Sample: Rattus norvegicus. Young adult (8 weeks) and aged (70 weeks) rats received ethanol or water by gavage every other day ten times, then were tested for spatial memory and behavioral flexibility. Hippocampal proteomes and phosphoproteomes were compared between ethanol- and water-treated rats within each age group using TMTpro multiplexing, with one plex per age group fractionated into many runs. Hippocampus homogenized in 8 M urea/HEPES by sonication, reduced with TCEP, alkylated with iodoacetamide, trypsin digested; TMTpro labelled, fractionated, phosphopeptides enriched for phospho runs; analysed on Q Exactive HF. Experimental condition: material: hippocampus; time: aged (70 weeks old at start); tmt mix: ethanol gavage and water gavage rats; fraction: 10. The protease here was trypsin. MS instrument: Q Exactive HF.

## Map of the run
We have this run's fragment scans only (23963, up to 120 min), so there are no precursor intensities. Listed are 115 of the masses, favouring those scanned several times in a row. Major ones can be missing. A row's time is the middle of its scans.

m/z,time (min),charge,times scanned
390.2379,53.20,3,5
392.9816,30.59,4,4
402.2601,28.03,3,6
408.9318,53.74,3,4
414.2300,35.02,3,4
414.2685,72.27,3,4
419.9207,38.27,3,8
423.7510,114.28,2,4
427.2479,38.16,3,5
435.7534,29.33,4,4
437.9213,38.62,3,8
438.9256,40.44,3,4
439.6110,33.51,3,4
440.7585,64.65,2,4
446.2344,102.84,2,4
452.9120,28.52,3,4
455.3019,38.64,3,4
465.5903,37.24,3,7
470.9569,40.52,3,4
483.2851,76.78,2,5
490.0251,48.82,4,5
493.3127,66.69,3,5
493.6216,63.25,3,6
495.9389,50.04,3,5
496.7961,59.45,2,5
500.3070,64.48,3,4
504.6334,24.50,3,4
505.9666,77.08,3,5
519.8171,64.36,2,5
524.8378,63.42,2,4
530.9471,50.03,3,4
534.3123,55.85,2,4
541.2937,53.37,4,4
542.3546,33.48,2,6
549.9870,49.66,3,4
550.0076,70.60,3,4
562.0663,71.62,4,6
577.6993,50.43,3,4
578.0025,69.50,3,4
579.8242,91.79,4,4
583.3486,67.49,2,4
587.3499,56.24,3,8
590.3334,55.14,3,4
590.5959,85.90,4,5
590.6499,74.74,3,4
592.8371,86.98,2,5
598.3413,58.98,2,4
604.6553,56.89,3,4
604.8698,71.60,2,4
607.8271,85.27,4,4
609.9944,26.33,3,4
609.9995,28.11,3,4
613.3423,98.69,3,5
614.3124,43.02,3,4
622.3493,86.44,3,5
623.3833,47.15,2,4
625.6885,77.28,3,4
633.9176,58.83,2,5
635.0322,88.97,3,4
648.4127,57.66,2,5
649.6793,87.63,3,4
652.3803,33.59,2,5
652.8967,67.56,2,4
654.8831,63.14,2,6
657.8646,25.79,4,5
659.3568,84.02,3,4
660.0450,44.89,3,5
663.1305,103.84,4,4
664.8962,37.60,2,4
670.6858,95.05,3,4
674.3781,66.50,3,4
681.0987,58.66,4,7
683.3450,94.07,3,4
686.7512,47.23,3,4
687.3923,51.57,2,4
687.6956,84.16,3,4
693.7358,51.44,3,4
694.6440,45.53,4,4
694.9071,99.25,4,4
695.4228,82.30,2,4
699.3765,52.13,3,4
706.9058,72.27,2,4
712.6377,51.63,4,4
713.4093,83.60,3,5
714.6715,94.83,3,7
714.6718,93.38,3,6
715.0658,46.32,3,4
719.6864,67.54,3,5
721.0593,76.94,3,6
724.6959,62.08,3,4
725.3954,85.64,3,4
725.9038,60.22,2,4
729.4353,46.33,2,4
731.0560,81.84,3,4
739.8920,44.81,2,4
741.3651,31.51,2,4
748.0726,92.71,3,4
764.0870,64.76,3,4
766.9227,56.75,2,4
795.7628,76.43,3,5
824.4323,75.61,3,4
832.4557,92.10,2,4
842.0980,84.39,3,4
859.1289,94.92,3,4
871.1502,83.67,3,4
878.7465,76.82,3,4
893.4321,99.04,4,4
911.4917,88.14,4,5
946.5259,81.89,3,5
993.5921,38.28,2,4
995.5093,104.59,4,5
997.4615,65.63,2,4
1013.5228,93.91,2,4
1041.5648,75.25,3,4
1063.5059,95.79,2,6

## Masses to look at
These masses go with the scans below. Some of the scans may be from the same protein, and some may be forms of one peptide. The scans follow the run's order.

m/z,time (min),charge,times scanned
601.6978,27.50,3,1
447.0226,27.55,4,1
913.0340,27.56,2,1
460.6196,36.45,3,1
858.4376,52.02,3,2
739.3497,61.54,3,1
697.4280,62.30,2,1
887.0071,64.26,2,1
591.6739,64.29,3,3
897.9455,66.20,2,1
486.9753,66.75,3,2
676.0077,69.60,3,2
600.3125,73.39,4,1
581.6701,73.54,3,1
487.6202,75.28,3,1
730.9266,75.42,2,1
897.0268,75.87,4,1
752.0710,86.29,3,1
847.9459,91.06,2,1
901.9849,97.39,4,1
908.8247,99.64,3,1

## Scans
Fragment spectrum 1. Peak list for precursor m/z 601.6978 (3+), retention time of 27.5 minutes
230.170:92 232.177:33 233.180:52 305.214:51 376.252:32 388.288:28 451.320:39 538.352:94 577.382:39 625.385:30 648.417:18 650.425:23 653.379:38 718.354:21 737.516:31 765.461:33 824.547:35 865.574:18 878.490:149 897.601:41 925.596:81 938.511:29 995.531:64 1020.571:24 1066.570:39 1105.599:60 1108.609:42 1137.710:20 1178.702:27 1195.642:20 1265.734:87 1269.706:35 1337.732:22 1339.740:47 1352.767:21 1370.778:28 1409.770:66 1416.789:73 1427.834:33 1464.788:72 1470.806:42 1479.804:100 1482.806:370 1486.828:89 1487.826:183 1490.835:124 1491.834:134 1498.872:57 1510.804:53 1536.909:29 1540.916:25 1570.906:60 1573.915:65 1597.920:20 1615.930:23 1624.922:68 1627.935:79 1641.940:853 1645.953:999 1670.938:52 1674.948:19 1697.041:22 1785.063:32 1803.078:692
Potential peptides:
1) [+304.2071]-AK[+304.2071]GPSESSK[+304.2071] (highly likely)
Protein: D-aminoacyl-tRNA deacylase (Dtd1, B0K014)
Assigned peaks:
230.170 92 ?
232.177 33 ?
233.180 52 ?
305.214 51 tag ion
376.252 32 b1
388.288 28 ?
451.320 39 y1
538.352 94 y2
577.382 39 ?
625.385 30 y3
648.417 18 ?
650.425 23 ?
653.379 38 ?
718.354 21 ?
737.516 31 ?
765.461 33 ?
824.547 35 ?
865.574 18 b3
878.490 149 ?
897.601 41 ?
925.596 81 ?
938.511 29 y6
995.531 64 y7
1020.571 24 ?
1066.570 39 ?
1105.599 60 ?
1108.609 42 ?
1137.710 20 ?
1178.702 27 b6
1195.642 20 ?
1265.734 87 b7
1269.706 35 ?
1337.732 22 ?
1339.740 47 ?
1352.767 21 b8
1370.778 28 ?
1409.770 66 ?
1416.789 73 ?
1427.834 33 y8
1464.788 72 ?
1470.806 42 ?
1479.804 100 ?
1482.806 370 ?
1486.828 89 ?
1487.826 183 ?
1490.835 124 ?
1491.834 134 ?
1498.872 57 ?
1510.804 53 ?
1536.909 29 ?
1540.916 25 ?
1570.906 60 ?
1573.915 65 ?
1597.920 20 ?
1615.930 23 ?
1624.922 68 ?
1627.935 79 ?
1641.940 853 ?
1645.953 999 ?
1670.938 52 ?
1674.948 19 ?
1697.041 22 ?
1785.063 32 ?
1803.078 692 prec

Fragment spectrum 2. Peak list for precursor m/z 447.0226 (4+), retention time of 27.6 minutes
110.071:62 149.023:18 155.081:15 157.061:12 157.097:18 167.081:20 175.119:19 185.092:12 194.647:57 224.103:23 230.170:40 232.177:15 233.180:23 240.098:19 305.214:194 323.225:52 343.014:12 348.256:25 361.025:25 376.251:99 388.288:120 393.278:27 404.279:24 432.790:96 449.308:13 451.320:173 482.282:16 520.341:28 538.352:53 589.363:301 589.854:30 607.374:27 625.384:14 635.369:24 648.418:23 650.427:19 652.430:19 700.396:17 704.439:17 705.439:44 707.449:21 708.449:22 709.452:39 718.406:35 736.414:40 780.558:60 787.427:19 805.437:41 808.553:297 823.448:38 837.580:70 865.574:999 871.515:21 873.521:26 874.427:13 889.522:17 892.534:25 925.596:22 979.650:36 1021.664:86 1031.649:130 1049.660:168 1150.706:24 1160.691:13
Compared with scan 1, the neutral mass is about 18.01 Da lighter. The peaks in common include that scan's b1, b3, y1 and y2. Shifted by that mass: that scan's y3 to 607.374.
Potential peptides:
1) [+304.2071]-AK[+304.2071]GPSES[-18.0106]SK[+304.2071] (more likely than not)
2) [+304.2071]-AK[+304.2071]GPSE[-18.0106]SSK[+304.2071] (less likely)
3) [+304.2071]-AK[+304.2071]GPSESS[-18.0106]K[+304.2071] (less likely)
Protein: D-aminoacyl-tRNA deacylase (Dtd1, B0K014)
Assigned peaks (first sequence):
110.071 62 ?
149.023 18 ?
155.081 15 GP internal
157.061 12 S[-18.0106]S internal
157.097 18 PS-CO internal
167.081 20 PS-H2O internal
175.119 19 ?
185.092 12 PS internal
194.647 57 ?
224.103 23 ?
230.170 40 ?
232.177 15 ?
233.180 23 ?
240.098 19 ?
305.214 194 tag ion
323.225 52 ?
343.014 12 ?
348.256 25 a1
361.025 25 ?
376.251 99 b1
388.288 120 ?
393.278 27 ?
404.279 24 ?
432.790 96 ?
449.308 13 ?
451.320 173 y1
482.282 16 ?
520.341 28 y2-H2O
538.352 53 y2
589.363 301 y3-H2O
589.854 30 b6++
607.374 27 y3
625.384 14 ?
635.369 24 ?
648.418 23 ?
650.427 19 ?
652.430 19 ?
700.396 17 ?
704.439 17 ?
705.439 44 ?
707.449 21 ?
708.449 22 ?
709.452 39 ?
718.406 35 y4-H2O
736.414 40 y4
780.558 60 a2
787.427 19 ?
805.437 41 y5-H2O
808.553 297 b2
823.448 38 y5
837.580 70 a3
865.574 999 b3
871.515 21 ?
873.521 26 ?
874.427 13 ?
889.522 17 ?
892.534 25 ?
925.596 22 ?
979.650 36 ?
1021.664 86 a5
1031.649 130 b5-H2O
1049.660 168 b5
1150.706 24 ?
1160.691 13 b6-H2O

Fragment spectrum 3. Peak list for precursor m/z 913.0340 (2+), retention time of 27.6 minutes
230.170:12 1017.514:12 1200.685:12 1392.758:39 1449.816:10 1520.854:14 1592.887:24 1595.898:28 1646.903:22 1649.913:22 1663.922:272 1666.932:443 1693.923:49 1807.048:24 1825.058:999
Potential peptides:
1) [+304.2071]-AK[+304.2071]GPSESSK[+304.2071] with a sodium ion in place of a proton (+21.982 Da); the site is not settled (about even)
Protein: D-aminoacyl-tRNA deacylase (Dtd1, B0K014), if the peptide is right
Assigned peaks:
230.170 12 ?
1017.514 12 y7
1200.685 12 b6
1392.758 39 ?
1449.816 10 y8
1520.854 14 ?
1592.887 24 ?
1595.898 28 ?
1646.903 22 ?
1649.913 22 ?
1663.922 272 ?
1666.932 443 ?
1693.923 49 ?
1807.048 24 ?
1825.058 999 prec

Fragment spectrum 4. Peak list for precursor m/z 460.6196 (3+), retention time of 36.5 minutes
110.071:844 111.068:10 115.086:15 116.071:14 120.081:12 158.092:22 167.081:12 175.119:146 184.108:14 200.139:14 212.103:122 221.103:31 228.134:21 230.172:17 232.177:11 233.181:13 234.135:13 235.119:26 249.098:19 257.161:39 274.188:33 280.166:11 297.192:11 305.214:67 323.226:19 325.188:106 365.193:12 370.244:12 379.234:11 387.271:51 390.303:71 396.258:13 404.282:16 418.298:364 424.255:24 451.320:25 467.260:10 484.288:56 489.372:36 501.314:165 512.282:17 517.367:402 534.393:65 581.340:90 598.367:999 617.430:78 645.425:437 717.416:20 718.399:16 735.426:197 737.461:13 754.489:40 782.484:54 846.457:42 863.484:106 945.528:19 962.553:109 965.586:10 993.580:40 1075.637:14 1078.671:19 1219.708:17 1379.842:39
Potential peptides:
1) [+304.2071]-LVQHPNIVR (almost certain)
Protein: SNF-related serine/threonine-protein kinase (Snrk, Q63553)
Assigned peaks:
110.071 844 imm H
111.068 10 ?
115.086 15 ?
116.071 14 ?
120.081 12 ?
158.092 22 y1-NH3
167.081 12 ?
175.119 146 y1
184.108 14 PN-CO internal
200.139 14 VQ-CO internal
212.103 122 PN internal
221.103 31 ?
228.134 21 VQ internal
230.172 17 ?
232.177 11 ?
233.181 13 ?
234.135 13 ?
235.119 26 HP internal
249.098 19 ?
257.161 39 y2-NH3
274.188 33 y2
280.166 11 ?
297.192 11 ?
305.214 67 tag ion
323.226 19 ?
325.188 106 PNI internal
365.193 12 VQH internal
370.244 12 y3-NH3
379.234 11 ?
387.271 51 y3
390.303 71 a1
396.258 13 ?
404.282 16 ?
418.298 364 b1
424.255 24 PNIV internal
451.320 25 ?
467.260 10 ?
484.288 56 y4-NH3
489.372 36 a2
501.314 165 y4
512.282 17 ?
517.367 402 b2
534.393 65 ?
581.340 90 y5-NH3
598.367 999 y5
617.430 78 a3
645.425 437 b3
717.416 20 ?
718.399 16 y6-NH3
735.426 197 y6
737.461 13 ?
754.489 40 a4
782.484 54 b4
846.457 42 y7-NH3
863.484 106 y7
945.528 19 y8-NH3
962.553 109 y8
965.586 10 a6
993.580 40 b6
1075.637 14 ?
1078.671 19 ?
1219.708 17 ?
1379.842 39 prec

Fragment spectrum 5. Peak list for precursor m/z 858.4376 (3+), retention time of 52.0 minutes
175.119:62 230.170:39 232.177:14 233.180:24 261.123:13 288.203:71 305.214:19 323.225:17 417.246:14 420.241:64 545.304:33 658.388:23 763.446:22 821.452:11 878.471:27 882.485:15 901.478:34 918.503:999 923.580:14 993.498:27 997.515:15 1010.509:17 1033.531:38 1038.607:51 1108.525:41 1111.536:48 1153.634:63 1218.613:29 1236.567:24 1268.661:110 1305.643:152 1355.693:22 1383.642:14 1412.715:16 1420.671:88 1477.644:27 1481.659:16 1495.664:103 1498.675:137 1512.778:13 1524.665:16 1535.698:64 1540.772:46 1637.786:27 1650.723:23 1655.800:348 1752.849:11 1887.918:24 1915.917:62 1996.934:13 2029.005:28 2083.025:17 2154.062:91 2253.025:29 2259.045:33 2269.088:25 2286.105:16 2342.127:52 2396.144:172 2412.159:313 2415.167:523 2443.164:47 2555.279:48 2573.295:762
Potential peptides:
1) [+304.2071]-DAK[+304.2071]DDDSGQDPYIQELR (almost certain)
Protein: Uroporphyrinogen III synthase (Uros, Q5XIF2)
Assigned peaks:
175.119 62 y1
230.170 39 ?
232.177 14 ?
233.180 24 ?
261.123 13 PY internal
288.203 71 y2
305.214 19 tag ion
323.225 17 ?
417.246 14 y3
420.241 64 b1
545.304 33 y4
658.388 23 y5
763.446 22 ?
821.452 11 y6
878.471 27 ?
882.485 15 ?
901.478 34 y7-NH3
918.503 999 y7
923.580 14 b3
993.498 27 ?
997.515 15 ?
1010.509 17 ?
1033.531 38 y8
1038.607 51 b4
1108.525 41 ?
1111.536 48 ?
1153.634 63 b5
1218.613 29 y10
1236.567 24 ?
1268.661 110 b6
1305.643 152 y11
1355.693 22 b7
1383.642 14 ?
1412.715 16 b8
1420.671 88 y12
1477.644 27 ?
1481.659 16 ?
1495.664 103 ?
1498.675 137 ?
1512.778 13 a9
1524.665 16 ?
1535.698 64 y13
1540.772 46 b9
1637.786 27 b10-H2O
1650.723 23 y14
1655.800 348 b10
1752.849 11 b11
1887.918 24 a12
1915.917 62 b12
1996.934 13 ?
2029.005 28 b13
2083.025 17 y15
2154.062 91 y16
2253.025 29 ?
2259.045 33 ?
2269.088 25 b15-NH3
2286.105 16 b15
2342.127 52 ?
2396.144 172 ?
2412.159 313 ?
2415.167 523 ?
2443.164 47 ?
2555.279 48 ?
2573.295 762 prec

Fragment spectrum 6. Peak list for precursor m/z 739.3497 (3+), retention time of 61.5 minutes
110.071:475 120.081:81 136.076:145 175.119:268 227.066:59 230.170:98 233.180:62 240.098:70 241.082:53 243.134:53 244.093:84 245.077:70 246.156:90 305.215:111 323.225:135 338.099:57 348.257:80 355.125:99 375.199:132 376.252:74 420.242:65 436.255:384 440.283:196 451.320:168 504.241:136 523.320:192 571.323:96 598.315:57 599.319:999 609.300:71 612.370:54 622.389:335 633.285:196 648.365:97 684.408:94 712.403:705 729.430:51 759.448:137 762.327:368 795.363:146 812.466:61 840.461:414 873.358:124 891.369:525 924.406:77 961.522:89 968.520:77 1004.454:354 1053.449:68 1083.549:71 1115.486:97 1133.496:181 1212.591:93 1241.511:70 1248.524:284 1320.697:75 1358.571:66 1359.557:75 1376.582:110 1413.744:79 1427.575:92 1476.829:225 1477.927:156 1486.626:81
Potential peptides:
1) [+304.2071]-MYLQQDELEEEEAER (almost certain)
Protein: Roundabout homolog 1 (Robo1, O55005)
Assigned peaks:
110.071 475 ?
120.081 81 ?
136.076 145 imm Y
175.119 268 y1
227.066 59 DE-H2O internal
230.170 98 ?
233.180 62 ?
240.098 70 ?
241.082 53 ?
243.134 53 EL internal
244.093 84 QD internal
245.077 70 DE internal
246.156 90 ?
305.215 111 tag ion
323.225 135 ?
338.099 57 ?
348.257 80 ?
355.125 99 ?
375.199 132 y3
376.252 74 ?
420.242 65 ?
436.255 384 b1
440.283 196 ?
451.320 168 ?
504.241 136 y4
523.320 192 ?
571.323 96 a2
598.315 57 ?
599.319 999 b2
609.300 71 ?
612.370 54 ?
622.389 335 ?
633.285 196 y5
648.365 97 ?
684.408 94 a3
712.403 705 b3
729.430 51 ?
759.448 137 ?
762.327 368 y6
795.363 146 ?
812.466 61 a4
840.461 414 b4
873.358 124 y7-H2O
891.369 525 y7
924.406 77 ?
961.522 89 ?
968.520 77 b5
1004.454 354 y8
1053.449 68 ?
1083.549 71 b6
1115.486 97 y9-H2O
1133.496 181 y9
1212.591 93 b7
1241.511 70 ?
1248.524 284 y10
1320.697 75 ?
1358.571 66 y11-H2O
1359.557 75 y11-NH3
1376.582 110 y11
1413.744 79 ?
1427.575 92 ?
1476.829 225 ?
1477.927 156 ?
1486.626 81 y12-H2O

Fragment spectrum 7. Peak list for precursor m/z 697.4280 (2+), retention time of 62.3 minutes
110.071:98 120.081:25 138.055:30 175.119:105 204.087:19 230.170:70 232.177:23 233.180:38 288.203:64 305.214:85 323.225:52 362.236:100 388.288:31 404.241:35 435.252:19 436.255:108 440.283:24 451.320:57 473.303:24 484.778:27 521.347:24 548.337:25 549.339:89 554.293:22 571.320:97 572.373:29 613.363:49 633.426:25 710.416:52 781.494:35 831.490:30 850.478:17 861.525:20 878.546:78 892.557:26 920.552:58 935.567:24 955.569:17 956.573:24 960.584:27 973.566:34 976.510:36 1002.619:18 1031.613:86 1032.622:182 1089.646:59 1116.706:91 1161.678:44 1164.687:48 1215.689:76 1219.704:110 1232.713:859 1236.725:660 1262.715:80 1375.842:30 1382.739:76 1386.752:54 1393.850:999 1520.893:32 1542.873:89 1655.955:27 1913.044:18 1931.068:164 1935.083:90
Potential peptides:
1) [+304.2071]-GPGPPPLLVSR (highly likely)
Protein: Peroxisomal ATPase PEX6 (Pex6, P54777)
Assigned peaks:
110.071 98 ?
120.081 25 ?
138.055 30 ?
175.119 105 y1
204.087 19 ?
230.170 70 ?
232.177 23 ?
233.180 38 ?
288.203 64 ?
305.214 85 tag ion
323.225 52 ?
362.236 100 b1
388.288 31 ?
404.241 35 ?
435.252 19 ?
436.255 108 ?
440.283 24 ?
451.320 57 ?
473.303 24 ?
484.778 27 ?
521.347 24 ?
548.337 25 ?
549.339 89 ?
554.293 22 ?
571.320 97 ?
572.373 29 ?
613.363 49 b4
633.426 25 ?
710.416 52 b5
781.494 35 y7
831.490 30 ?
850.478 17 ?
861.525 20 y8-NH3
878.546 78 y8
892.557 26 a7
920.552 58 b7
935.567 24 y9
955.569 17 ?
956.573 24 ?
960.584 27 ?
973.566 34 ?
976.510 36 ?
1002.619 18 ?
1031.613 86 ?
1032.622 182 y10
1089.646 59 ?
1116.706 91 ?
1161.678 44 ?
1164.687 48 ?
1215.689 76 ?
1219.704 110 ?
1232.713 859 ?
1236.725 660 ?
1262.715 80 ?
1375.842 30 ?
1382.739 76 ?
1386.752 54 ?
1393.850 999 prec
1520.893 32 ?
1542.873 89 ?
1655.955 27 ?
1913.044 18 ?
1931.068 164 ?
1935.083 90 ?

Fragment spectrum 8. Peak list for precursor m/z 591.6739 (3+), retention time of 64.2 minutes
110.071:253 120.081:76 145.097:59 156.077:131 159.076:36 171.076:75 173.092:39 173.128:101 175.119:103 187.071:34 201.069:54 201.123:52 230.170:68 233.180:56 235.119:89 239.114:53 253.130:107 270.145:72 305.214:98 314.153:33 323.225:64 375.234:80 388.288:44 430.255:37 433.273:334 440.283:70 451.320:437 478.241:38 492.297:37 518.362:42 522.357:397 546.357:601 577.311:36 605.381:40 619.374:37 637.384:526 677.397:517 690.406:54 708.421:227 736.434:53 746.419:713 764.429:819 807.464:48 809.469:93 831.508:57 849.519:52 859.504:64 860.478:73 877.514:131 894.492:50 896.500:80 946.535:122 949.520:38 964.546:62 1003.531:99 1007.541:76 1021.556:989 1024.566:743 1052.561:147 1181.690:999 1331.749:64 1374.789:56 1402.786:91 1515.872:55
Potential peptides:
1) [+304.2071]-QLMSLSTADAK[+304.2071] (almost certain)
Protein: Phytanoyl-CoA hydroxylase-interacting protein (Phyhip, Q568Z9)
Assigned peaks:
110.071 253 ?
120.081 76 ?
145.097 59 TA-CO internal
156.077 131 ?
159.076 36 AD-CO internal
171.076 75 ?
173.092 39 TA internal
173.128 101 SL-CO internal
175.119 103 ?
187.071 34 AD internal
201.069 54 ?
201.123 52 SL internal
230.170 68 ?
233.180 56 ?
235.119 89 ?
239.114 53 ?
253.130 107 ?
270.145 72 ?
305.214 98 tag ion
314.153 33 ?
323.225 64 ?
375.234 80 ?
388.288 44 ?
430.255 37 ?
433.273 334 b1
440.283 70 ?
451.320 437 y1
478.241 38 ?
492.297 37 ?
518.362 42 a2
522.357 397 y2
546.357 601 b2
577.311 36 ?
605.381 40 ?
619.374 37 y3-H2O
637.384 526 y3
677.397 517 b3
690.406 54 y4-H2O
708.421 227 y4
736.434 53 a4
746.419 713 b4-H2O
764.429 819 b4
807.464 48 ?
809.469 93 y5
831.508 57 ?
849.519 52 a5
859.504 64 b5-H2O
860.478 73 ?
877.514 131 b5
894.492 50 ?
896.500 80 y6
946.535 122 b6-H2O
949.520 38 ?
964.546 62 b6
1003.531 99 ?
1007.541 76 ?
1021.556 989 ?
1024.566 743 ?
1052.561 147 ?
1181.690 999 ?
1331.749 64 ?
1374.789 56 ?
1402.786 91 ?
1515.872 55 ?

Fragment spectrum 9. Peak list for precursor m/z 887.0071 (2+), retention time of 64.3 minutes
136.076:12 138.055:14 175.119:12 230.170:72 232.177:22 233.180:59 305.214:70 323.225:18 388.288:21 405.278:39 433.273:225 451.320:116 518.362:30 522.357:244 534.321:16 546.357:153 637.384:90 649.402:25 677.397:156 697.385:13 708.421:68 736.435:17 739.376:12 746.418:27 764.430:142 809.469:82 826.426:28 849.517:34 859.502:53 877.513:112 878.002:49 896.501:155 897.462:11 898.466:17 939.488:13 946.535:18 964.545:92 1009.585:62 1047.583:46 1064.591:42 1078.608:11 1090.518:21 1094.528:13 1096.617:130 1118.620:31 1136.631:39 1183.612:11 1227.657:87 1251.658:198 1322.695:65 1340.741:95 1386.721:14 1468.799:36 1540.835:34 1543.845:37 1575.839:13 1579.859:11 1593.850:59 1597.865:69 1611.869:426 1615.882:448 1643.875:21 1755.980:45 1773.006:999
The same neutral mass as scan 8, at another charge and at about the same time. Recurring here: that scan's b5, b6, y1, y2, y3, y4, y5 and y6.
Potential peptides:
1) [+304.2071]-QLMSLSTADAK[+304.2071] (almost certain)
Protein: Phytanoyl-CoA hydroxylase-interacting protein (Phyhip, Q568Z9)
Assigned peaks:
136.076 12 ?
138.055 14 ?
175.119 12 ?
230.170 72 ?
232.177 22 ?
233.180 59 ?
305.214 70 tag ion
323.225 18 ?
388.288 21 ?
405.278 39 a1
433.273 225 b1
451.320 116 y1
518.362 30 a2
522.357 244 y2
534.321 16 ?
546.357 153 b2
637.384 90 y3
649.402 25 a3
677.397 156 b3
697.385 13 ?
708.421 68 y4
736.435 17 a4
739.376 12 ?
746.418 27 b4-H2O
764.430 142 b4
809.469 82 y5
826.426 28 ?
849.517 34 a5
859.502 53 b5-H2O
877.513 112 b5
878.002 49 prec-H2O++
896.501 155 y6
897.462 11 ?
898.466 17 ?
939.488 13 ?
946.535 18 b6-H2O
964.545 92 b6
1009.585 62 y7
1047.583 46 b7-H2O
1064.591 42 ?
1078.608 11 y8-H2O
1090.518 21 ?
1094.528 13 ?
1096.617 130 y8
1118.620 31 b8-H2O
1136.631 39 b8
1183.612 11 ?
1227.657 87 y9
1251.658 198 b9
1322.695 65 b10
1340.741 95 y10
1386.721 14 ?
1468.799 36 ?
1540.835 34 ?
1543.845 37 ?
1575.839 13 ?
1579.859 11 ?
1593.850 59 ?
1597.865 69 ?
1611.869 426 ?
1615.882 448 ?
1643.875 21 ?
1755.980 45 ?
1773.006 999 prec

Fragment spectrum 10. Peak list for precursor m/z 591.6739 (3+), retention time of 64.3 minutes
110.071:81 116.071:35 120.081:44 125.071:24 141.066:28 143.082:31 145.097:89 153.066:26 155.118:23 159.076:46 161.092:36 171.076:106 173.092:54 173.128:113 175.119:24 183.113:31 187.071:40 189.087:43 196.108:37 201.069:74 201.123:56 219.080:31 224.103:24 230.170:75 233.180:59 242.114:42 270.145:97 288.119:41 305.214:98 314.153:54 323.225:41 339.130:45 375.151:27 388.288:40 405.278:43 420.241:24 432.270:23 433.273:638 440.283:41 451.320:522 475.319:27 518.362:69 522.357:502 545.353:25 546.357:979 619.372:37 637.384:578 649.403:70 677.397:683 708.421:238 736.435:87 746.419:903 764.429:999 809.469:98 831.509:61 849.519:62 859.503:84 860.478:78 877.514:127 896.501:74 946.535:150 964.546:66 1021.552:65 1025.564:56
Same precursor as scan 8 and at about the same time. The peaks in common include scan 8's b5, b6, y1, y2, y3, y4, y5 and y6.
Potential peptides:
1) [+304.2071]-QLMSLSTADAK[+304.2071] (almost certain)
Protein: Phytanoyl-CoA hydroxylase-interacting protein (Phyhip, Q568Z9)
Assigned peaks:
110.071 81 ?
116.071 35 ?
120.081 44 ?
125.071 24 ?
141.066 28 ?
143.082 31 ?
145.097 89 TA-CO internal
153.066 26 ?
155.118 23 ?
159.076 46 AD-CO internal
161.092 36 ST-CO internal
171.076 106 ST-H2O internal
173.092 54 TA internal
173.128 113 SL-CO internal
175.119 24 ?
183.113 31 SL-H2O internal
187.071 40 AD internal
189.087 43 ST internal
196.108 37 ?
201.069 74 MS-H2O internal
201.123 56 SL internal
219.080 31 MS internal
224.103 24 ?
230.170 75 ?
233.180 59 ?
242.114 42 ?
270.145 97 ?
288.119 41 TAD internal
305.214 98 tag ion
314.153 54 ?
323.225 41 ?
339.130 45 ?
375.151 27 STAD internal
388.288 40 ?
405.278 43 a1
420.241 24 ?
432.270 23 ?
433.273 638 b1
440.283 41 ?
451.320 522 y1
475.319 27 ?
518.362 69 a2
522.357 502 y2
545.353 25 ?
546.357 979 b2
619.372 37 y3-H2O
637.384 578 y3
649.403 70 a3
677.397 683 b3
708.421 238 y4
736.435 87 a4
746.419 903 b4-H2O
764.429 999 b4
809.469 98 y5
831.509 61 ?
849.519 62 a5
859.503 84 b5-H2O
860.478 78 ?
877.514 127 b5
896.501 74 y6
946.535 150 b6-H2O
964.546 66 b6
1021.552 65 ?
1025.564 56 ?

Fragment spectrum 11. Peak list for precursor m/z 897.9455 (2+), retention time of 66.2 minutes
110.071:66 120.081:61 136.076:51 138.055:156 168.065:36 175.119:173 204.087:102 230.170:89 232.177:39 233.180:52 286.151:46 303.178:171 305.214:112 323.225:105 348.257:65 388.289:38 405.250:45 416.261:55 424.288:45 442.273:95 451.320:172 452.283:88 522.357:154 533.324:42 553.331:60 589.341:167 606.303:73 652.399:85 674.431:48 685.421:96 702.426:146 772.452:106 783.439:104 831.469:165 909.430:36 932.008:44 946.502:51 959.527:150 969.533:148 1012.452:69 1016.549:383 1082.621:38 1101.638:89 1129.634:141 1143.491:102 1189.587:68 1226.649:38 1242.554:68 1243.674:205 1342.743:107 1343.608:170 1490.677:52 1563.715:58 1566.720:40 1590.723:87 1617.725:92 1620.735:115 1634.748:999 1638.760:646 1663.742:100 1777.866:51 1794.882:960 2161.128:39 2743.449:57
Potential peptides:
1) [+304.2071]-FTVMYNEQMATR (almost certain)
Protein: Methyltransferase like 7A, isoform CRA_a (Mettl7a, A6KCI6)
Assigned peaks:
110.071 66 ?
120.081 61 imm F
136.076 51 imm Y
138.055 156 ?
168.065 36 ?
175.119 173 y1
204.087 102 ?
230.170 89 ?
232.177 39 ?
233.180 52 ?
286.151 46 ?
303.178 171 ?
305.214 112 tag ion
323.225 105 ?
348.257 65 ?
388.289 38 ?
405.250 45 ?
416.261 55 ?
424.288 45 a1
442.273 95 ?
451.320 172 ?
452.283 88 b1
522.357 154 ?
533.324 42 ?
553.331 60 b2
589.341 167 ?
606.303 73 y5
652.399 85 b3
674.431 48 ?
685.421 96 ?
702.426 146 ?
772.452 106 ?
783.439 104 b4
831.469 165 ?
909.430 36 ?
932.008 44 ?
946.502 51 b5
959.527 150 ?
969.533 148 ?
1012.452 69 y8
1016.549 383 ?
1082.621 38 ?
1101.638 89 ?
1129.634 141 ?
1143.491 102 y9
1189.587 68 b7
1226.649 38 ?
1242.554 68 y10
1243.674 205 ?
1342.743 107 ?
1343.608 170 y11
1490.677 52 ?
1563.715 58 ?
1566.720 40 ?
1590.723 87 ?
1617.725 92 ?
1620.735 115 ?
1634.748 999 ?
1638.760 646 ?
1663.742 100 ?
1777.866 51 ?
1794.882 960 prec
2161.128 39 ?
2743.449 57 ?

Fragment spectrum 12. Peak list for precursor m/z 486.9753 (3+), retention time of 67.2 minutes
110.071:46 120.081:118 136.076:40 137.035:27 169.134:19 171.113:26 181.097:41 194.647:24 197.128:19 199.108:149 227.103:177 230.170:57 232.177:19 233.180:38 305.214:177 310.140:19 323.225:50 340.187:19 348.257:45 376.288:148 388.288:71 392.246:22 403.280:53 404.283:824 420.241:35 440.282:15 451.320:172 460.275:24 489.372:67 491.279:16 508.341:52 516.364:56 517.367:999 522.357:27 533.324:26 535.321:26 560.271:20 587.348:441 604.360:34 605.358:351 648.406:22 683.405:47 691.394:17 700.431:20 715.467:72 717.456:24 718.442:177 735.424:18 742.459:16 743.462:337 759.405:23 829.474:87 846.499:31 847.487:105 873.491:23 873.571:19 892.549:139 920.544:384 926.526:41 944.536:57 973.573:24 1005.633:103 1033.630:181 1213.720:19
Potential peptides: no confident match

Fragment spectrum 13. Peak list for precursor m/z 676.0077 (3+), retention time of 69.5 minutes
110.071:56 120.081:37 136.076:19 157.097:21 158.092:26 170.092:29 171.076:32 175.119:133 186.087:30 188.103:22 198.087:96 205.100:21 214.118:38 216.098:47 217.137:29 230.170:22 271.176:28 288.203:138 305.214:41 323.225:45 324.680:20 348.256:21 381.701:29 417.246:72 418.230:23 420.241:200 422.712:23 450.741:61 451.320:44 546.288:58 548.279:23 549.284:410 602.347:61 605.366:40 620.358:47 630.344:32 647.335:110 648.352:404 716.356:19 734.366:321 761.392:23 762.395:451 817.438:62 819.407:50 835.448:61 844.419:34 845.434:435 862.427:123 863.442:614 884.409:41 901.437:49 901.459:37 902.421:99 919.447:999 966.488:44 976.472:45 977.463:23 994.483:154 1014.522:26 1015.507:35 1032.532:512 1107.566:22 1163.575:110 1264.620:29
Potential peptides:
1) [+304.2071]-N[+0.9840]EVNTMLGQSTEELR (almost certain)
Protein: Apolipoprotein E (Apoe, P02650)
Assigned peaks:
110.071 56 ?
120.081 37 ?
136.076 19 ?
157.097 21 ?
158.092 26 y1-NH3
170.092 29 ?
171.076 32 ?
175.119 133 y1
186.087 30 GQ internal
188.103 22 NT-CO internal
198.087 96 NT-H2O internal
205.100 21 ?
214.118 38 VN internal
216.098 47 NT internal
217.137 29 ?
230.170 22 ?
271.176 28 y2-NH3
288.203 138 y2
305.214 41 tag ion
323.225 45 ?
324.680 20 ?
348.256 21 ?
381.701 29 ?
417.246 72 y3
418.230 23 ?
420.241 200 b1
422.712 23 y7-H2O++
450.741 61 ?
451.320 44 ?
546.288 58 y4
548.279 23 ?
549.284 410 b2
602.347 61 ?
605.366 40 ?
620.358 47 a3
630.344 32 b3-H2O
647.335 110 y5
648.352 404 b3
716.356 19 y6-H2O
734.366 321 y6
761.392 23 ?
762.395 451 b4
817.438 62 ?
819.407 50 ?
835.448 61 a5
844.419 34 y7-H2O
845.434 435 b5-H2O
862.427 123 y7
863.442 614 b5
884.409 41 ?
901.437 49 y8-H2O
901.459 37 ?
902.421 99 y8-NH3
919.447 999 y8
966.488 44 a6
976.472 45 b6-H2O
977.463 23 b6-NH3
994.483 154 b6
1014.522 26 y9-H2O
1015.507 35 y9-NH3
1032.532 512 y9
1107.566 22 b7
1163.575 110 y10
1264.620 29 y11

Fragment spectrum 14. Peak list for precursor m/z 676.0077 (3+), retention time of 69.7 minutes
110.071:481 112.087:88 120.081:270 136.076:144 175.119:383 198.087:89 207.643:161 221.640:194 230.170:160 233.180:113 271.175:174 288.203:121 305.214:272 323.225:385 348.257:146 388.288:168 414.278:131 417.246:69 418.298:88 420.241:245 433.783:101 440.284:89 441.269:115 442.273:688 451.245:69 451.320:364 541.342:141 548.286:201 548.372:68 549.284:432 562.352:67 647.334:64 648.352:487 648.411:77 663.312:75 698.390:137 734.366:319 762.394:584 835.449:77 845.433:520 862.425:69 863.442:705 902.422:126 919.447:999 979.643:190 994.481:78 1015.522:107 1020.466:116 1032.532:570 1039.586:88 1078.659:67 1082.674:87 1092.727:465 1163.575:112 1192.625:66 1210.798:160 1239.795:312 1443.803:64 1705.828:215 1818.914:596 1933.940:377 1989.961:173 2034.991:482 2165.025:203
The same precursor as scan 13 and at about the same time. Shared peaks include that scan's y2, y3, y5, y6, y7, y8, y9 and y10.
Potential peptides:
1) [+304.2071]-N[+0.9840]EVNTMLGQSTEELR (almost certain)
Protein: Apolipoprotein E (Apoe, P02650)
Assigned peaks:
110.071 481 ?
112.087 88 imm R-NH3
120.081 270 ?
136.076 144 ?
175.119 383 y1
198.087 89 ?
207.643 161 ?
221.640 194 ?
230.170 160 ?
233.180 113 ?
271.175 174 y2-NH3
288.203 121 y2
305.214 272 tag ion
323.225 385 ?
348.257 146 ?
388.288 168 ?
414.278 131 ?
417.246 69 y3
418.298 88 ?
420.241 245 b1
433.783 101 ?
440.284 89 ?
441.269 115 ?
442.273 688 ?
451.245 69 ?
451.320 364 ?
541.342 141 ?
548.286 201 ?
548.372 68 ?
549.284 432 b2
562.352 67 ?
647.334 64 y5
648.352 487 b3
648.411 77 ?
663.312 75 ?
698.390 137 ?
734.366 319 y6
762.394 584 b4
835.449 77 a5
845.433 520 b5-H2O
862.425 69 y7
863.442 705 b5
902.422 126 y8-NH3
919.447 999 y8
979.643 190 ?
994.481 78 b6
1015.522 107 ?
1020.466 116 ?
1032.532 570 y9
1039.586 88 ?
1078.659 67 ?
1082.674 87 ?
1092.727 465 ?
1163.575 112 y10
1192.625 66 ?
1210.798 160 ?
1239.795 312 ?
1443.803 64 ?
1705.828 215 ?
1818.914 596 ?
1933.940 377 ?
1989.961 173 ?
2034.991 482 ?
2165.025 203 ?

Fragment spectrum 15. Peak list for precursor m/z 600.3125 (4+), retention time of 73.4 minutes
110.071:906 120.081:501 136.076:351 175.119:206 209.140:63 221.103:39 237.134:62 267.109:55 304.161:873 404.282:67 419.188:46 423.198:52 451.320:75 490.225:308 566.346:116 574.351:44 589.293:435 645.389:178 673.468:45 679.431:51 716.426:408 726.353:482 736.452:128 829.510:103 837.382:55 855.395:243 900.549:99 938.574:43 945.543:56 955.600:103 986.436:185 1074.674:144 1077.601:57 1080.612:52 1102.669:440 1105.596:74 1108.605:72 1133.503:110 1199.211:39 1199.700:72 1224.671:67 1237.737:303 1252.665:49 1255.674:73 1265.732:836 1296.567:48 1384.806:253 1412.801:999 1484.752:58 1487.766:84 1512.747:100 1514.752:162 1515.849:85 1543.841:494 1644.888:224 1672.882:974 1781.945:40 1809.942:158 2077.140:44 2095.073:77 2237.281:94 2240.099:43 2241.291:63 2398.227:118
Potential peptides:
1) [+304.2071]-VLRPGGAFYFMEHVADER (almost certain)
Protein: Methyltransferase like 7A, isoform CRA_a (Mettl7a, A6KCI6)
Assigned peaks:
110.071 906 imm H
120.081 501 imm F
136.076 351 imm Y
175.119 206 y1
209.140 63 HV-CO internal
221.103 39 ?
237.134 62 HV internal
267.109 55 EH internal
304.161 873 y2
404.282 67 b1
419.188 46 y3
423.198 52 HVAD internal
451.320 75 ?
490.225 308 y4
566.346 116 ?
574.351 44 ?
589.293 435 y5
645.389 178 ?
673.468 45 b3
679.431 51 ?
716.426 408 ?
726.353 482 y6
736.452 128 ?
829.510 103 ?
837.382 55 y7-H2O
855.395 243 y7
900.549 99 ?
938.574 43 b7-NH3
945.543 56 ?
955.600 103 b7
986.436 185 y8
1074.674 144 a8
1077.601 57 ?
1080.612 52 ?
1102.669 440 b8
1105.596 74 ?
1108.605 72 ?
1133.503 110 y9
1199.211 39 ?
1199.700 72 ?
1224.671 67 ?
1237.737 303 a9
1252.665 49 ?
1255.674 73 ?
1265.732 836 b9
1296.567 48 y10
1384.806 253 a10
1412.801 999 b10
1484.752 58 ?
1487.766 84 ?
1512.747 100 ?
1514.752 162 ?
1515.849 85 a11
1543.841 494 b11
1644.888 224 a12
1672.882 974 b12
1781.945 40 a13
1809.942 158 b13
2077.140 44 ?
2095.073 77 b16
2237.281 94 ?
2240.099 43 ?
2241.291 63 ?
2398.227 118 prec

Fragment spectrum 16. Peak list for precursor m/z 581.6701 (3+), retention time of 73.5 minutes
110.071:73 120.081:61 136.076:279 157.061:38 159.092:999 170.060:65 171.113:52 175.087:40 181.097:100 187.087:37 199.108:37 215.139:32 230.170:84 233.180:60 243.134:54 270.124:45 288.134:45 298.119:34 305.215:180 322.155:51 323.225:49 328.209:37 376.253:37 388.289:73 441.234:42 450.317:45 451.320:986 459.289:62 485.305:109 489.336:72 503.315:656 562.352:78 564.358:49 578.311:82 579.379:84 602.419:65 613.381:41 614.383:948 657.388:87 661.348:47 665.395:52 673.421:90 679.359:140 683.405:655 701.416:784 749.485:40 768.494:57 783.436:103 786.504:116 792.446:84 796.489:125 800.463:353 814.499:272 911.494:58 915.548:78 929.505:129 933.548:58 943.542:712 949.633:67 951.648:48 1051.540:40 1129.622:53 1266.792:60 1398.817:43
Potential peptides:
1) [+304.2071]-PTPTIEWYK[+304.2071] (almost certain)
Protein: Roundabout homolog 1 (Robo1, O55005)
Assigned peaks:
110.071 73 ?
120.081 61 ?
136.076 279 imm Y
157.061 38 ?
159.092 999 imm W
170.060 65 ?
171.113 52 TP-CO internal
175.087 40 ?
181.097 100 TP-H2O internal
187.087 37 ?
199.108 37 TP internal
215.139 32 TI internal
230.170 84 ?
233.180 60 ?
243.134 54 IE internal
270.124 45 ?
288.134 45 ?
298.119 34 ?
305.215 180 tag ion
322.155 51 ?
323.225 49 ?
328.209 37 ?
376.253 37 ?
388.289 73 ?
441.234 42 PTIE internal
450.317 45 ?
451.320 986 y1
459.289 62 ?
485.305 109 b2-H2O
489.336 72 ?
503.315 656 b2
562.352 78 ?
564.358 49 ?
578.311 82 ?
579.379 84 ?
602.419 65 ?
613.381 41 ?
614.383 948 y2
657.388 87 ?
661.348 47 ?
665.395 52 ?
673.421 90 a4
679.359 140 ?
683.405 655 b4-H2O
701.416 784 b4
749.485 40 ?
768.494 57 ?
783.436 103 y3-NH3
786.504 116 a5
792.446 84 ?
796.489 125 b5-H2O
800.463 353 y3
814.499 272 b5
911.494 58 y4-H2O
915.548 78 a6
929.505 129 y4
933.548 58 ?
943.542 712 b6
949.633 67 ?
951.648 48 ?
1051.540 40 ?
1129.622 53 b7
1266.792 60 ?
1398.817 43 ?

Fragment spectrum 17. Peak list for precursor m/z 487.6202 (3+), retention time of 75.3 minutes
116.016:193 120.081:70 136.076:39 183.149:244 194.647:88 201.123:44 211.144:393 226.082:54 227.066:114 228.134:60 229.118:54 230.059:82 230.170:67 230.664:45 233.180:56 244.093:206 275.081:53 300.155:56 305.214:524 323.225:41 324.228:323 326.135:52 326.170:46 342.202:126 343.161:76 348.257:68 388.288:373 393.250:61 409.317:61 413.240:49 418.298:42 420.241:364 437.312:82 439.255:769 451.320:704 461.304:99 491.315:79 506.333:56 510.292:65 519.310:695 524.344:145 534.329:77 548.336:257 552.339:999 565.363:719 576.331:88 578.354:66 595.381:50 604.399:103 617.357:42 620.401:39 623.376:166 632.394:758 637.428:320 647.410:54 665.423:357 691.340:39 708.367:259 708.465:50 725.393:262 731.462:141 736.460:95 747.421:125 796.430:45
Potential peptides:
1) LPLLDIAC[+57.0215]NK[+304.2071] (almost certain)
Protein: Phytanoyl-CoA hydroxylase-interacting protein (Phyhip, Q568Z9)
Assigned peaks:
116.016 193 ?
120.081 70 ?
136.076 39 ?
183.149 244 a2
194.647 88 ?
201.123 44 LD-CO internal
211.144 393 b2
226.082 54 ?
227.066 114 ?
228.134 60 ?
229.118 54 LD internal
230.059 82 ?
230.170 67 ?
230.664 45 ?
233.180 56 ?
244.093 206 ?
275.081 53 C[+57.0215]N internal
300.155 56 DIA internal
305.214 524 tag ion
323.225 41 ?
324.228 323 b3
326.135 52 ?
326.170 46 ?
342.202 126 LLD internal
343.161 76 ?
348.257 68 ?
388.288 373 ?
393.250 61 ?
409.317 61 a4
413.240 49 LDIA internal
418.298 42 ?
420.241 364 ?
437.312 82 b4
439.255 769 PLLD internal
451.320 704 y1
461.304 99 ?
491.315 79 ?
506.333 56 ?
510.292 65 ?
519.310 695 ?
524.344 145 a5
534.329 77 b5-H2O
548.336 257 y2-NH3
552.339 999 b5
565.363 719 y2
576.331 88 ?
578.354 66 ?
595.381 50 ?
604.399 103 ?
617.357 42 ?
620.401 39 ?
623.376 166 PLLDIA internal
632.394 758 ?
637.428 320 a6
647.410 54 b6-H2O
665.423 357 b6
691.340 39 ?
708.367 259 y3-NH3
708.465 50 a7
725.393 262 y3
731.462 141 ?
736.460 95 b7
747.421 125 ?
796.430 45 y4

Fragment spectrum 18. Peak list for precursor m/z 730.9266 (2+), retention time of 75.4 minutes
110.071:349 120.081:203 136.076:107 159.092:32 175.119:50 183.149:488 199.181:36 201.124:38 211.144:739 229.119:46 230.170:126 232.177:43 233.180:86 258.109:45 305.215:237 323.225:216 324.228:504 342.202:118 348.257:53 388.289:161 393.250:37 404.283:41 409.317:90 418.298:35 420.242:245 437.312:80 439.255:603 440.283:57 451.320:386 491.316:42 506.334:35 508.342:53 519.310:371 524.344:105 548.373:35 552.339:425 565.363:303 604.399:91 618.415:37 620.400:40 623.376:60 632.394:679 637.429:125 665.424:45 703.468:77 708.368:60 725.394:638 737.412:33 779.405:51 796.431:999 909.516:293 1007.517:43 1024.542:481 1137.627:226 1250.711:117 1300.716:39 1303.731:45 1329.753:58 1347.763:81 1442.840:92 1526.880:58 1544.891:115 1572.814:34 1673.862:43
The same neutral mass as scan 17, in a different charge state and at about the same time. The peaks in common include that scan's b3, b4, b5, b6, y1, y2, y3 and y4.
Potential peptides:
1) LPLLDIAC[+57.0215]NK[+304.2071] (almost certain)
Protein: Phytanoyl-CoA hydroxylase-interacting protein (Phyhip, Q568Z9)
Assigned peaks:
110.071 349 ?
120.081 203 ?
136.076 107 ?
159.092 32 ?
175.119 50 ?
183.149 488 a2
199.181 36 ?
201.124 38 LD-CO internal
211.144 739 b2
229.119 46 LD internal
230.170 126 ?
232.177 43 ?
233.180 86 ?
258.109 45 ?
305.215 237 tag ion
323.225 216 ?
324.228 504 b3
342.202 118 LLD internal
348.257 53 ?
388.289 161 ?
393.250 37 ?
404.283 41 ?
409.317 90 a4
418.298 35 ?
420.242 245 ?
437.312 80 b4
439.255 603 PLLD internal
440.283 57 ?
451.320 386 y1
491.316 42 ?
506.334 35 ?
508.342 53 ?
519.310 371 ?
524.344 105 a5
548.373 35 ?
552.339 425 b5
565.363 303 y2
604.399 91 ?
618.415 37 ?
620.400 40 ?
623.376 60 PLLDIA internal
632.394 679 ?
637.429 125 a6
665.424 45 b6
703.468 77 ?
708.368 60 y3-NH3
725.394 638 y3
737.412 33 ?
779.405 51 y4-NH3
796.431 999 y4
909.516 293 y5
1007.517 43 y6-NH3
1024.542 481 y6
1137.627 226 y7
1250.711 117 y8
1300.716 39 ?
1303.731 45 ?
1329.753 58 y9-H2O
1347.763 81 y9
1442.840 92 ?
1526.880 58 ?
1544.891 115 ?
1572.814 34 ?
1673.862 43 ?

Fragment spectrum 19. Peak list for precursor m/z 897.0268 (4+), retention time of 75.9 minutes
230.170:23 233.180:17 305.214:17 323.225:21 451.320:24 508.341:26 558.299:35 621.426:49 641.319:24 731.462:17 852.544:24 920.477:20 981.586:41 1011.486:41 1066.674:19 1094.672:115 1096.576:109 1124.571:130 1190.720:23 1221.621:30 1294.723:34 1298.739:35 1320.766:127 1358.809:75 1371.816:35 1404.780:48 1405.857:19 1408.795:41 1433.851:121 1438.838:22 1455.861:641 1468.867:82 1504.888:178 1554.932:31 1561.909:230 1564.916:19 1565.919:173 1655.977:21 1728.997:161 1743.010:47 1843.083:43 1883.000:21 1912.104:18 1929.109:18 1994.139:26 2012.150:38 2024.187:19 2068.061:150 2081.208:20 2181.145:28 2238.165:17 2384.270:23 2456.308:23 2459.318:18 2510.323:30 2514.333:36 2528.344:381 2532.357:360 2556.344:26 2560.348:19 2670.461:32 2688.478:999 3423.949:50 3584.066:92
Potential peptides:
1) [+304.2071]-K[+304.2071]DELPELAGPALSTVPPASLK[+304.2071]PAASGR (almost certain)
Protein: SNF-related serine/threonine-protein kinase (Snrk, Q63553)
Assigned peaks:
230.170 23 ?
233.180 17 ?
305.214 17 tag ion
323.225 21 ?
451.320 24 ?
508.341 26 ?
558.299 35 y6
621.426 49 ?
641.319 24 ?
731.462 17 ?
852.544 24 b2
920.477 20 ?
981.586 41 b3
1011.486 41 ?
1066.674 19 a4
1094.672 115 b4
1096.576 109 ?
1124.571 130 ?
1190.720 23 y9
1221.621 30 ?
1294.723 34 ?
1298.739 35 ?
1320.766 127 b6
1358.809 75 y11
1371.816 35 ?
1404.780 48 ?
1405.857 19 a7
1408.795 41 ?
1433.851 121 b7
1438.838 22 y12-NH3
1455.861 641 y12
1468.867 82 ?
1504.888 178 b8
1554.932 31 y13
1561.909 230 b9
1564.916 19 ?
1565.919 173 ?
1655.977 21 y14
1728.997 161 ?
1743.010 47 y15
1843.083 43 b12
1883.000 21 ?
1912.104 18 b13-H2O
1929.109 18 ?
1994.139 26 ?
2012.150 38 ?
2024.187 19 y18
2068.061 150 ?
2081.208 20 y19
2181.145 28 ?
2238.165 17 ?
2384.270 23 ?
2456.308 23 ?
2459.318 18 ?
2510.323 30 ?
2514.333 36 ?
2528.344 381 ?
2532.357 360 ?
2556.344 26 ?
2560.348 19 ?
2670.461 32 ?
2688.478 999 ?
3423.949 50 ?
3584.066 92 ?

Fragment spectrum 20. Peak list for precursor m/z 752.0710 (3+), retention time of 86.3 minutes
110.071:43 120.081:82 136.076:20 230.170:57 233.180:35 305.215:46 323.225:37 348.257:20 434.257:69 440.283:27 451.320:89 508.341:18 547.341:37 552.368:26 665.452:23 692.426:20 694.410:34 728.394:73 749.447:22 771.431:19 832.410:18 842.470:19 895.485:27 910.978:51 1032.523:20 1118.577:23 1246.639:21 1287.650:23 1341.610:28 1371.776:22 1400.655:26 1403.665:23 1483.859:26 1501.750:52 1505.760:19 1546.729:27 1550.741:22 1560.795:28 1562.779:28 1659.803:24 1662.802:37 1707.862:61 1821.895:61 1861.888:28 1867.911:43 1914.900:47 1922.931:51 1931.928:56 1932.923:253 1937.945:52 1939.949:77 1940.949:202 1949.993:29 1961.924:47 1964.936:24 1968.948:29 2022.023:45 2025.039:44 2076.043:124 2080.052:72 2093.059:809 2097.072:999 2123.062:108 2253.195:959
Potential peptides:
1) [+304.2071]-ELFSNLQEFAGPSGK[+304.2071] with a sodium ion in place of a proton (+21.982 Da) (unlocalised) (about even)
Protein: Methyltransferase like 7A, isoform CRA_a (Mettl7a, A6KCI6), if the peptide is right
Assigned peaks:
110.071 43 ?
120.081 82 imm F
136.076 20 ?
230.170 57 ?
233.180 35 ?
305.215 46 tag ion
323.225 37 ?
348.257 20 ?
434.257 69 b1
440.283 27 ?
451.320 89 y1
508.341 18 y2
547.341 37 b2
552.368 26 ?
665.452 23 ?
692.426 20 y4
694.410 34 b3
728.394 73 ?
749.447 22 y5
771.431 19 ?
832.410 18 ?
842.470 19 ?
895.485 27 b5
910.978 51 y14++
1032.523 20 ?
1118.577 23 y8
1246.639 21 y9
1287.650 23 b8
1341.610 28 ?
1371.776 22 ?
1400.655 26 ?
1403.665 23 ?
1483.859 26 ?
1501.750 52 ?
1505.760 19 b10
1546.729 27 ?
1550.741 22 ?
1560.795 28 y12
1562.779 28 b11
1659.803 24 ?
1662.802 37 ?
1707.862 61 y13
1821.895 61 ?
1861.888 28 ?
1867.911 43 ?
1914.900 47 ?
1922.931 51 ?
1931.928 56 ?
1932.923 253 ?
1937.945 52 ?
1939.949 77 ?
1940.949 202 ?
1949.993 29 ?
1961.924 47 ?
1964.936 24 ?
1968.948 29 ?
2022.023 45 ?
2025.039 44 ?
2076.043 124 ?
2080.052 72 ?
2093.059 809 ?
2097.072 999 ?
2123.062 108 ?
2253.195 959 ?

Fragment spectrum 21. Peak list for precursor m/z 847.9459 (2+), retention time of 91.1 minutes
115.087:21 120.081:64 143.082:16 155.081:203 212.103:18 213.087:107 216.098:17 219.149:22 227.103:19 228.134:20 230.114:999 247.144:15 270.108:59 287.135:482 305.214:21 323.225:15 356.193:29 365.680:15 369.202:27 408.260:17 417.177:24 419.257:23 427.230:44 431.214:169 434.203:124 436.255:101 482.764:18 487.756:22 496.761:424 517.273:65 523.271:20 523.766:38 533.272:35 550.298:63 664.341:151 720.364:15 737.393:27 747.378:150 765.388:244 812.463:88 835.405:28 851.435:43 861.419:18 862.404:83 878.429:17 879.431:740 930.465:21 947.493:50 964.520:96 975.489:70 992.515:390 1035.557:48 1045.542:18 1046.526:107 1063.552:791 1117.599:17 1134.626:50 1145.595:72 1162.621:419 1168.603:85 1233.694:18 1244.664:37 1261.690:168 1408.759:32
Potential peptides:
1) [+304.2071]-MNNTNLAVVFGPN (almost certain)
Protein: Rho GTPase activating protein 1 (Arhgap1, A0A0G2JYR5)
Assigned peaks:
115.087 21 ?
120.081 64 imm F
143.082 16 ?
155.081 203 GP internal
212.103 18 y2-H2O
213.087 107 y2-NH3
216.098 17 NT internal
219.149 22 VF-CO internal
227.103 19 ?
228.134 20 NL internal
230.114 999 y2
247.144 15 VF internal
270.108 59 y3-NH3
287.135 482 y3
305.214 21 tag ion
323.225 15 ?
356.193 29 ?
365.680 15 ?
369.202 27 ?
408.260 17 a1
417.177 24 y4-NH3
419.257 23 ?
427.230 44 ?
431.214 169 ?
434.203 124 y4
436.255 101 b1
482.764 18 ?
487.756 22 ?
496.761 424 ?
517.273 65 ?
523.271 20 ?
523.766 38 ?
533.272 35 y5
550.298 63 b2
664.341 151 b3
720.364 15 ?
737.393 27 a4
747.378 150 b4-H2O
765.388 244 b4
812.463 88 ?
835.405 28 ?
851.435 43 a5
861.419 18 b5-H2O
862.404 83 b5-NH3
878.429 17 ?
879.431 740 b5
930.465 21 ?
947.493 50 ?
964.520 96 a6
975.489 70 b6-NH3
992.515 390 b6
1035.557 48 a7
1045.542 18 b7-H2O
1046.526 107 b7-NH3
1063.552 791 b7
1117.599 17 ?
1134.626 50 a8
1145.595 72 y11
1162.621 419 b8
1168.603 85 ?
1233.694 18 a9
1244.664 37 b9-NH3
1261.690 168 b9
1408.759 32 b10

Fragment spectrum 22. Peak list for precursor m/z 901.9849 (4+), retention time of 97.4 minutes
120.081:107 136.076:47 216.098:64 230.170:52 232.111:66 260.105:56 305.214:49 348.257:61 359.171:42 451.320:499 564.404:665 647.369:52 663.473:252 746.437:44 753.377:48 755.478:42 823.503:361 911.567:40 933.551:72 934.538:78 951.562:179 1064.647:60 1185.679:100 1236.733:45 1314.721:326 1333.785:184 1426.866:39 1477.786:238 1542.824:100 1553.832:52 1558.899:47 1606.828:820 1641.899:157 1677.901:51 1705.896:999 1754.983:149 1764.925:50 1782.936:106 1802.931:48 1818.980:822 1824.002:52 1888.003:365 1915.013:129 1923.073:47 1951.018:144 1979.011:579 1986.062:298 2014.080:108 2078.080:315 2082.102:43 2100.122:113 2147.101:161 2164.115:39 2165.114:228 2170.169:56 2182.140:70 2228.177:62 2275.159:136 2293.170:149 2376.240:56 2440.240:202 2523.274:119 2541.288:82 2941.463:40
Potential peptides:
1) [+304.2071]-SVM[+15.9949]DK[+304.2071]EYEVLC[+57.0215]VSQFTLQC[+57.0215]VLK[+304.2071] (almost certain)
Protein: D-aminoacyl-tRNA deacylase (Dtd1, B0K014)
Assigned peaks:
120.081 107 imm F
136.076 47 imm Y
216.098 64 SQ internal
230.170 52 ?
232.111 66 C[+57.0215]V-CO internal
260.105 56 C[+57.0215]V internal
305.214 49 tag ion
348.257 61 ?
359.171 42 ?
451.320 499 y1
564.404 665 y2
647.369 52 ?
663.473 252 y3
746.437 44 ?
753.377 48 b4
755.478 42 ?
823.503 361 y4
911.567 40 ?
933.551 72 ?
934.538 78 y5-NH3
951.562 179 y5
1064.647 60 y6
1185.679 100 b5
1236.733 45 ?
1314.721 326 b6
1333.785 184 ?
1426.866 39 ?
1477.786 238 b7
1542.824 100 b8-CH4SO
1553.832 52 ?
1558.899 47 ?
1606.828 820 b8
1641.899 157 b9-CH4SO
1677.901 51 a9
1705.896 999 b9
1754.983 149 b10-CH4SO
1764.925 50 ?
1782.936 106 ?
1802.931 48 ?
1818.980 822 b10
1824.002 52 ?
1888.003 365 ?
1915.013 129 b11-CH4SO
1923.073 47 ?
1951.018 144 a11
1979.011 579 b11
1986.062 298 ?
2014.080 108 b12-CH4SO
2078.080 315 b12
2082.102 43 ?
2100.122 113 ?
2147.101 161 b13-H2O
2164.115 39 ?
2165.114 228 b13
2170.169 56 ?
2182.140 70 ?
2228.177 62 ?
2275.159 136 b14-H2O
2293.170 149 b14
2376.240 56 b15-CH4SO
2440.240 202 b15
2523.274 119 b16-H2O
2541.288 82 b16
2941.463 40 ?

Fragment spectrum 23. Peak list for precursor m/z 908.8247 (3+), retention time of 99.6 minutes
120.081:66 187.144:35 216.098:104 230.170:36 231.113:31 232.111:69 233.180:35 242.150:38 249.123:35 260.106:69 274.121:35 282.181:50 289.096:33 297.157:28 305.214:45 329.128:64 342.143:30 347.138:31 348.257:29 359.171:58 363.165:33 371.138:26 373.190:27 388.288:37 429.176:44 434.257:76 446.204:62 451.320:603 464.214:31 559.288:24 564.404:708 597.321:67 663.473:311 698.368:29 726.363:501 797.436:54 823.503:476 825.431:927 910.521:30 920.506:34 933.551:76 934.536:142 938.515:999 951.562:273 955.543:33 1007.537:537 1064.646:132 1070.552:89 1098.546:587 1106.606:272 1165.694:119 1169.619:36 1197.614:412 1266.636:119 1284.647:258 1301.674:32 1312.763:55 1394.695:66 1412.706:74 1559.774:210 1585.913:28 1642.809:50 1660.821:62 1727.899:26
Compared with scan 22, this peptide measures about 880.46 Da lighter. Recurring here: scan 22's y1, y2, y3, y4, y5 and y6. Shifted by that mass: that scan's b6 to 434.257 (b1 here), b7 to 597.321 (b2 here), b8 to 726.363 (b3 here), b9 to 825.431 (b4 here), b10 to 938.515 (b5 here).
Potential peptides:
1) [+304.2071]-EYEVLC[+57.0215]VSQFTLQC[+57.0215]VLK[+304.2071] (almost certain)
Protein: D-aminoacyl-tRNA deacylase (Dtd1, B0K014)
Assigned peaks:
120.081 66 imm F
187.144 35 ?
216.098 104 SQ internal
230.170 36 ?
231.113 31 FT-H2O internal
232.111 69 C[+57.0215]V-CO internal
233.180 35 ?
242.150 38 LQ internal
249.123 35 FT internal
260.106 69 C[+57.0215]V internal
274.121 35 LC[+57.0215] internal
282.181 50 ?
289.096 33 QC[+57.0215] internal
297.157 28 ?
305.214 45 tag ion
329.128 64 C[+57.0215]VS-H2O internal
342.143 30 ?
347.138 31 C[+57.0215]VS internal
348.257 29 ?
359.171 58 ?
363.165 33 SQF internal
371.138 26 ?
373.190 27 VLC[+57.0215] internal
388.288 37 ?
429.176 44 ?
434.257 76 b1
446.204 62 ?
451.320 603 y1
464.214 31 SQFT internal
559.288 24 ?
564.404 708 y2
597.321 67 b2
663.473 311 y3
698.368 29 a3
726.363 501 b3
797.436 54 a4
823.503 476 y4
825.431 927 b4
910.521 30 a5
920.506 34 b5-H2O
933.551 76 ?
934.536 142 y5-NH3
938.515 999 b5
951.562 273 y5
955.543 33 ?
1007.537 537 ?
1064.646 132 y6
1070.552 89 a6
1098.546 587 b6
1106.606 272 ?
1165.694 119 y7
1169.619 36 a7
1197.614 412 b7
1266.636 119 b8-H2O
1284.647 258 b8
1301.674 32 ?
1312.763 55 y8
1394.695 66 b9-H2O
1412.706 74 b9
1559.774 210 b10
1585.913 28 ?
1642.809 50 b11-H2O
1660.821 62 b11
1727.899 26 ?

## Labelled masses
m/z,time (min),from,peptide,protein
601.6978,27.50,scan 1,[+304.2071]-AK[+304.2071]GPSESSK[+304.2071],Dtd1
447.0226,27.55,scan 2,[+304.2071]-AK[+304.2071]GPSES[-18.0106]SK[+304.2071] (site uncertain),Dtd1
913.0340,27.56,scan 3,"[+304.2071]-AK[+304.2071]GPSESSK[+304.2071], carrying a sodium ion in place of a proton (+21.982 Da) at an undetermined site (only a guess)","Dtd1, if the peptide is right"
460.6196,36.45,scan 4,[+304.2071]-LVQHPNIVR,Snrk
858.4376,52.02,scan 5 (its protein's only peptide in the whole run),[+304.2071]-DAK[+304.2071]DDDSGQDPYIQELR,Uros (rests on one peptide)
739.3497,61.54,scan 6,[+304.2071]-MYLQQDELEEEEAER,Robo1
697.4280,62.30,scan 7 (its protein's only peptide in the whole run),[+304.2071]-GPGPPPLLVSR,Pex6 (rests on one peptide)
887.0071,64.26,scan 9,[+304.2071]-QLMSLSTADAK[+304.2071],Phyhip
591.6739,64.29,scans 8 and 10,[+304.2071]-QLMSLSTADAK[+304.2071],Phyhip
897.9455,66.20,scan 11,[+304.2071]-FTVMYNEQMATR,Mettl7a
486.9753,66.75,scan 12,not assigned,-
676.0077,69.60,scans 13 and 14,[+304.2071]-N[+0.9840]EVNTMLGQSTEELR,Apoe
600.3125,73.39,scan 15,[+304.2071]-VLRPGGAFYFMEHVADER,Mettl7a
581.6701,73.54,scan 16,[+304.2071]-PTPTIEWYK[+304.2071],Robo1
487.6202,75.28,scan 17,LPLLDIAC[+57.0215]NK[+304.2071],Phyhip
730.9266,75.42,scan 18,LPLLDIAC[+57.0215]NK[+304.2071],Phyhip
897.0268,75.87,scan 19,[+304.2071]-K[+304.2071]DELPELAGPALSTVPPASLK[+304.2071]PAASGR,Snrk
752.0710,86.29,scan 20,[+304.2071]-ELFSNLQEFAGPSGK[+304.2071] with a sodium ion in place of a proton (+21.982 Da) (unlocalised) (only a guess),"Mettl7a, if the peptide is right"
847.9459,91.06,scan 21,[+304.2071]-MNNTNLAVVFGPN,Arhgap1
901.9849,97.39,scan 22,[+304.2071]-SVM[+15.9949]DK[+304.2071]EYEVLC[+57.0215]VSQFTLQC[+57.0215]VLK[+304.2071],Dtd1
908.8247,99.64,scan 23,[+304.2071]-EYEVLC[+57.0215]VSQFTLQC[+57.0215]VLK[+304.2071],Dtd1

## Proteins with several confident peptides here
- Scans 1, 2, 22 and 23: 3 peptides of D-aminoacyl-tRNA deacylase (Dtd1, B0K014). These scans cover residues 66-87 and 175-183 of its 209 residues. Scan 3 may belong here too.
- Scans 4 and 19: 2 peptides of SNF-related serine/threonine-protein kinase (Snrk, Q63553). These scans cover residues 69-77 and 413-439 of its 746 residues.
- Scans 6 and 16: 2 peptides of Roundabout homolog 1 (Robo1, O55005). These scans cover residues 95-103 and 1223-1237 of its 1651 residues.
- Scans 8, 9, 10, 17 and 18: 2 peptides of Phytanoyl-CoA hydroxylase-interacting protein (Phyhip, Q568Z9). These scans cover residues 254-263 and 306-316 of its 330 residues.
- Scans 11 and 15: 2 peptides of Methyltransferase like 7A, isoform CRA_a (Mettl7a, A6KCI6). These scans cover residues 25-36 and 112-129 of its 193 residues. Scan 20 may belong here too.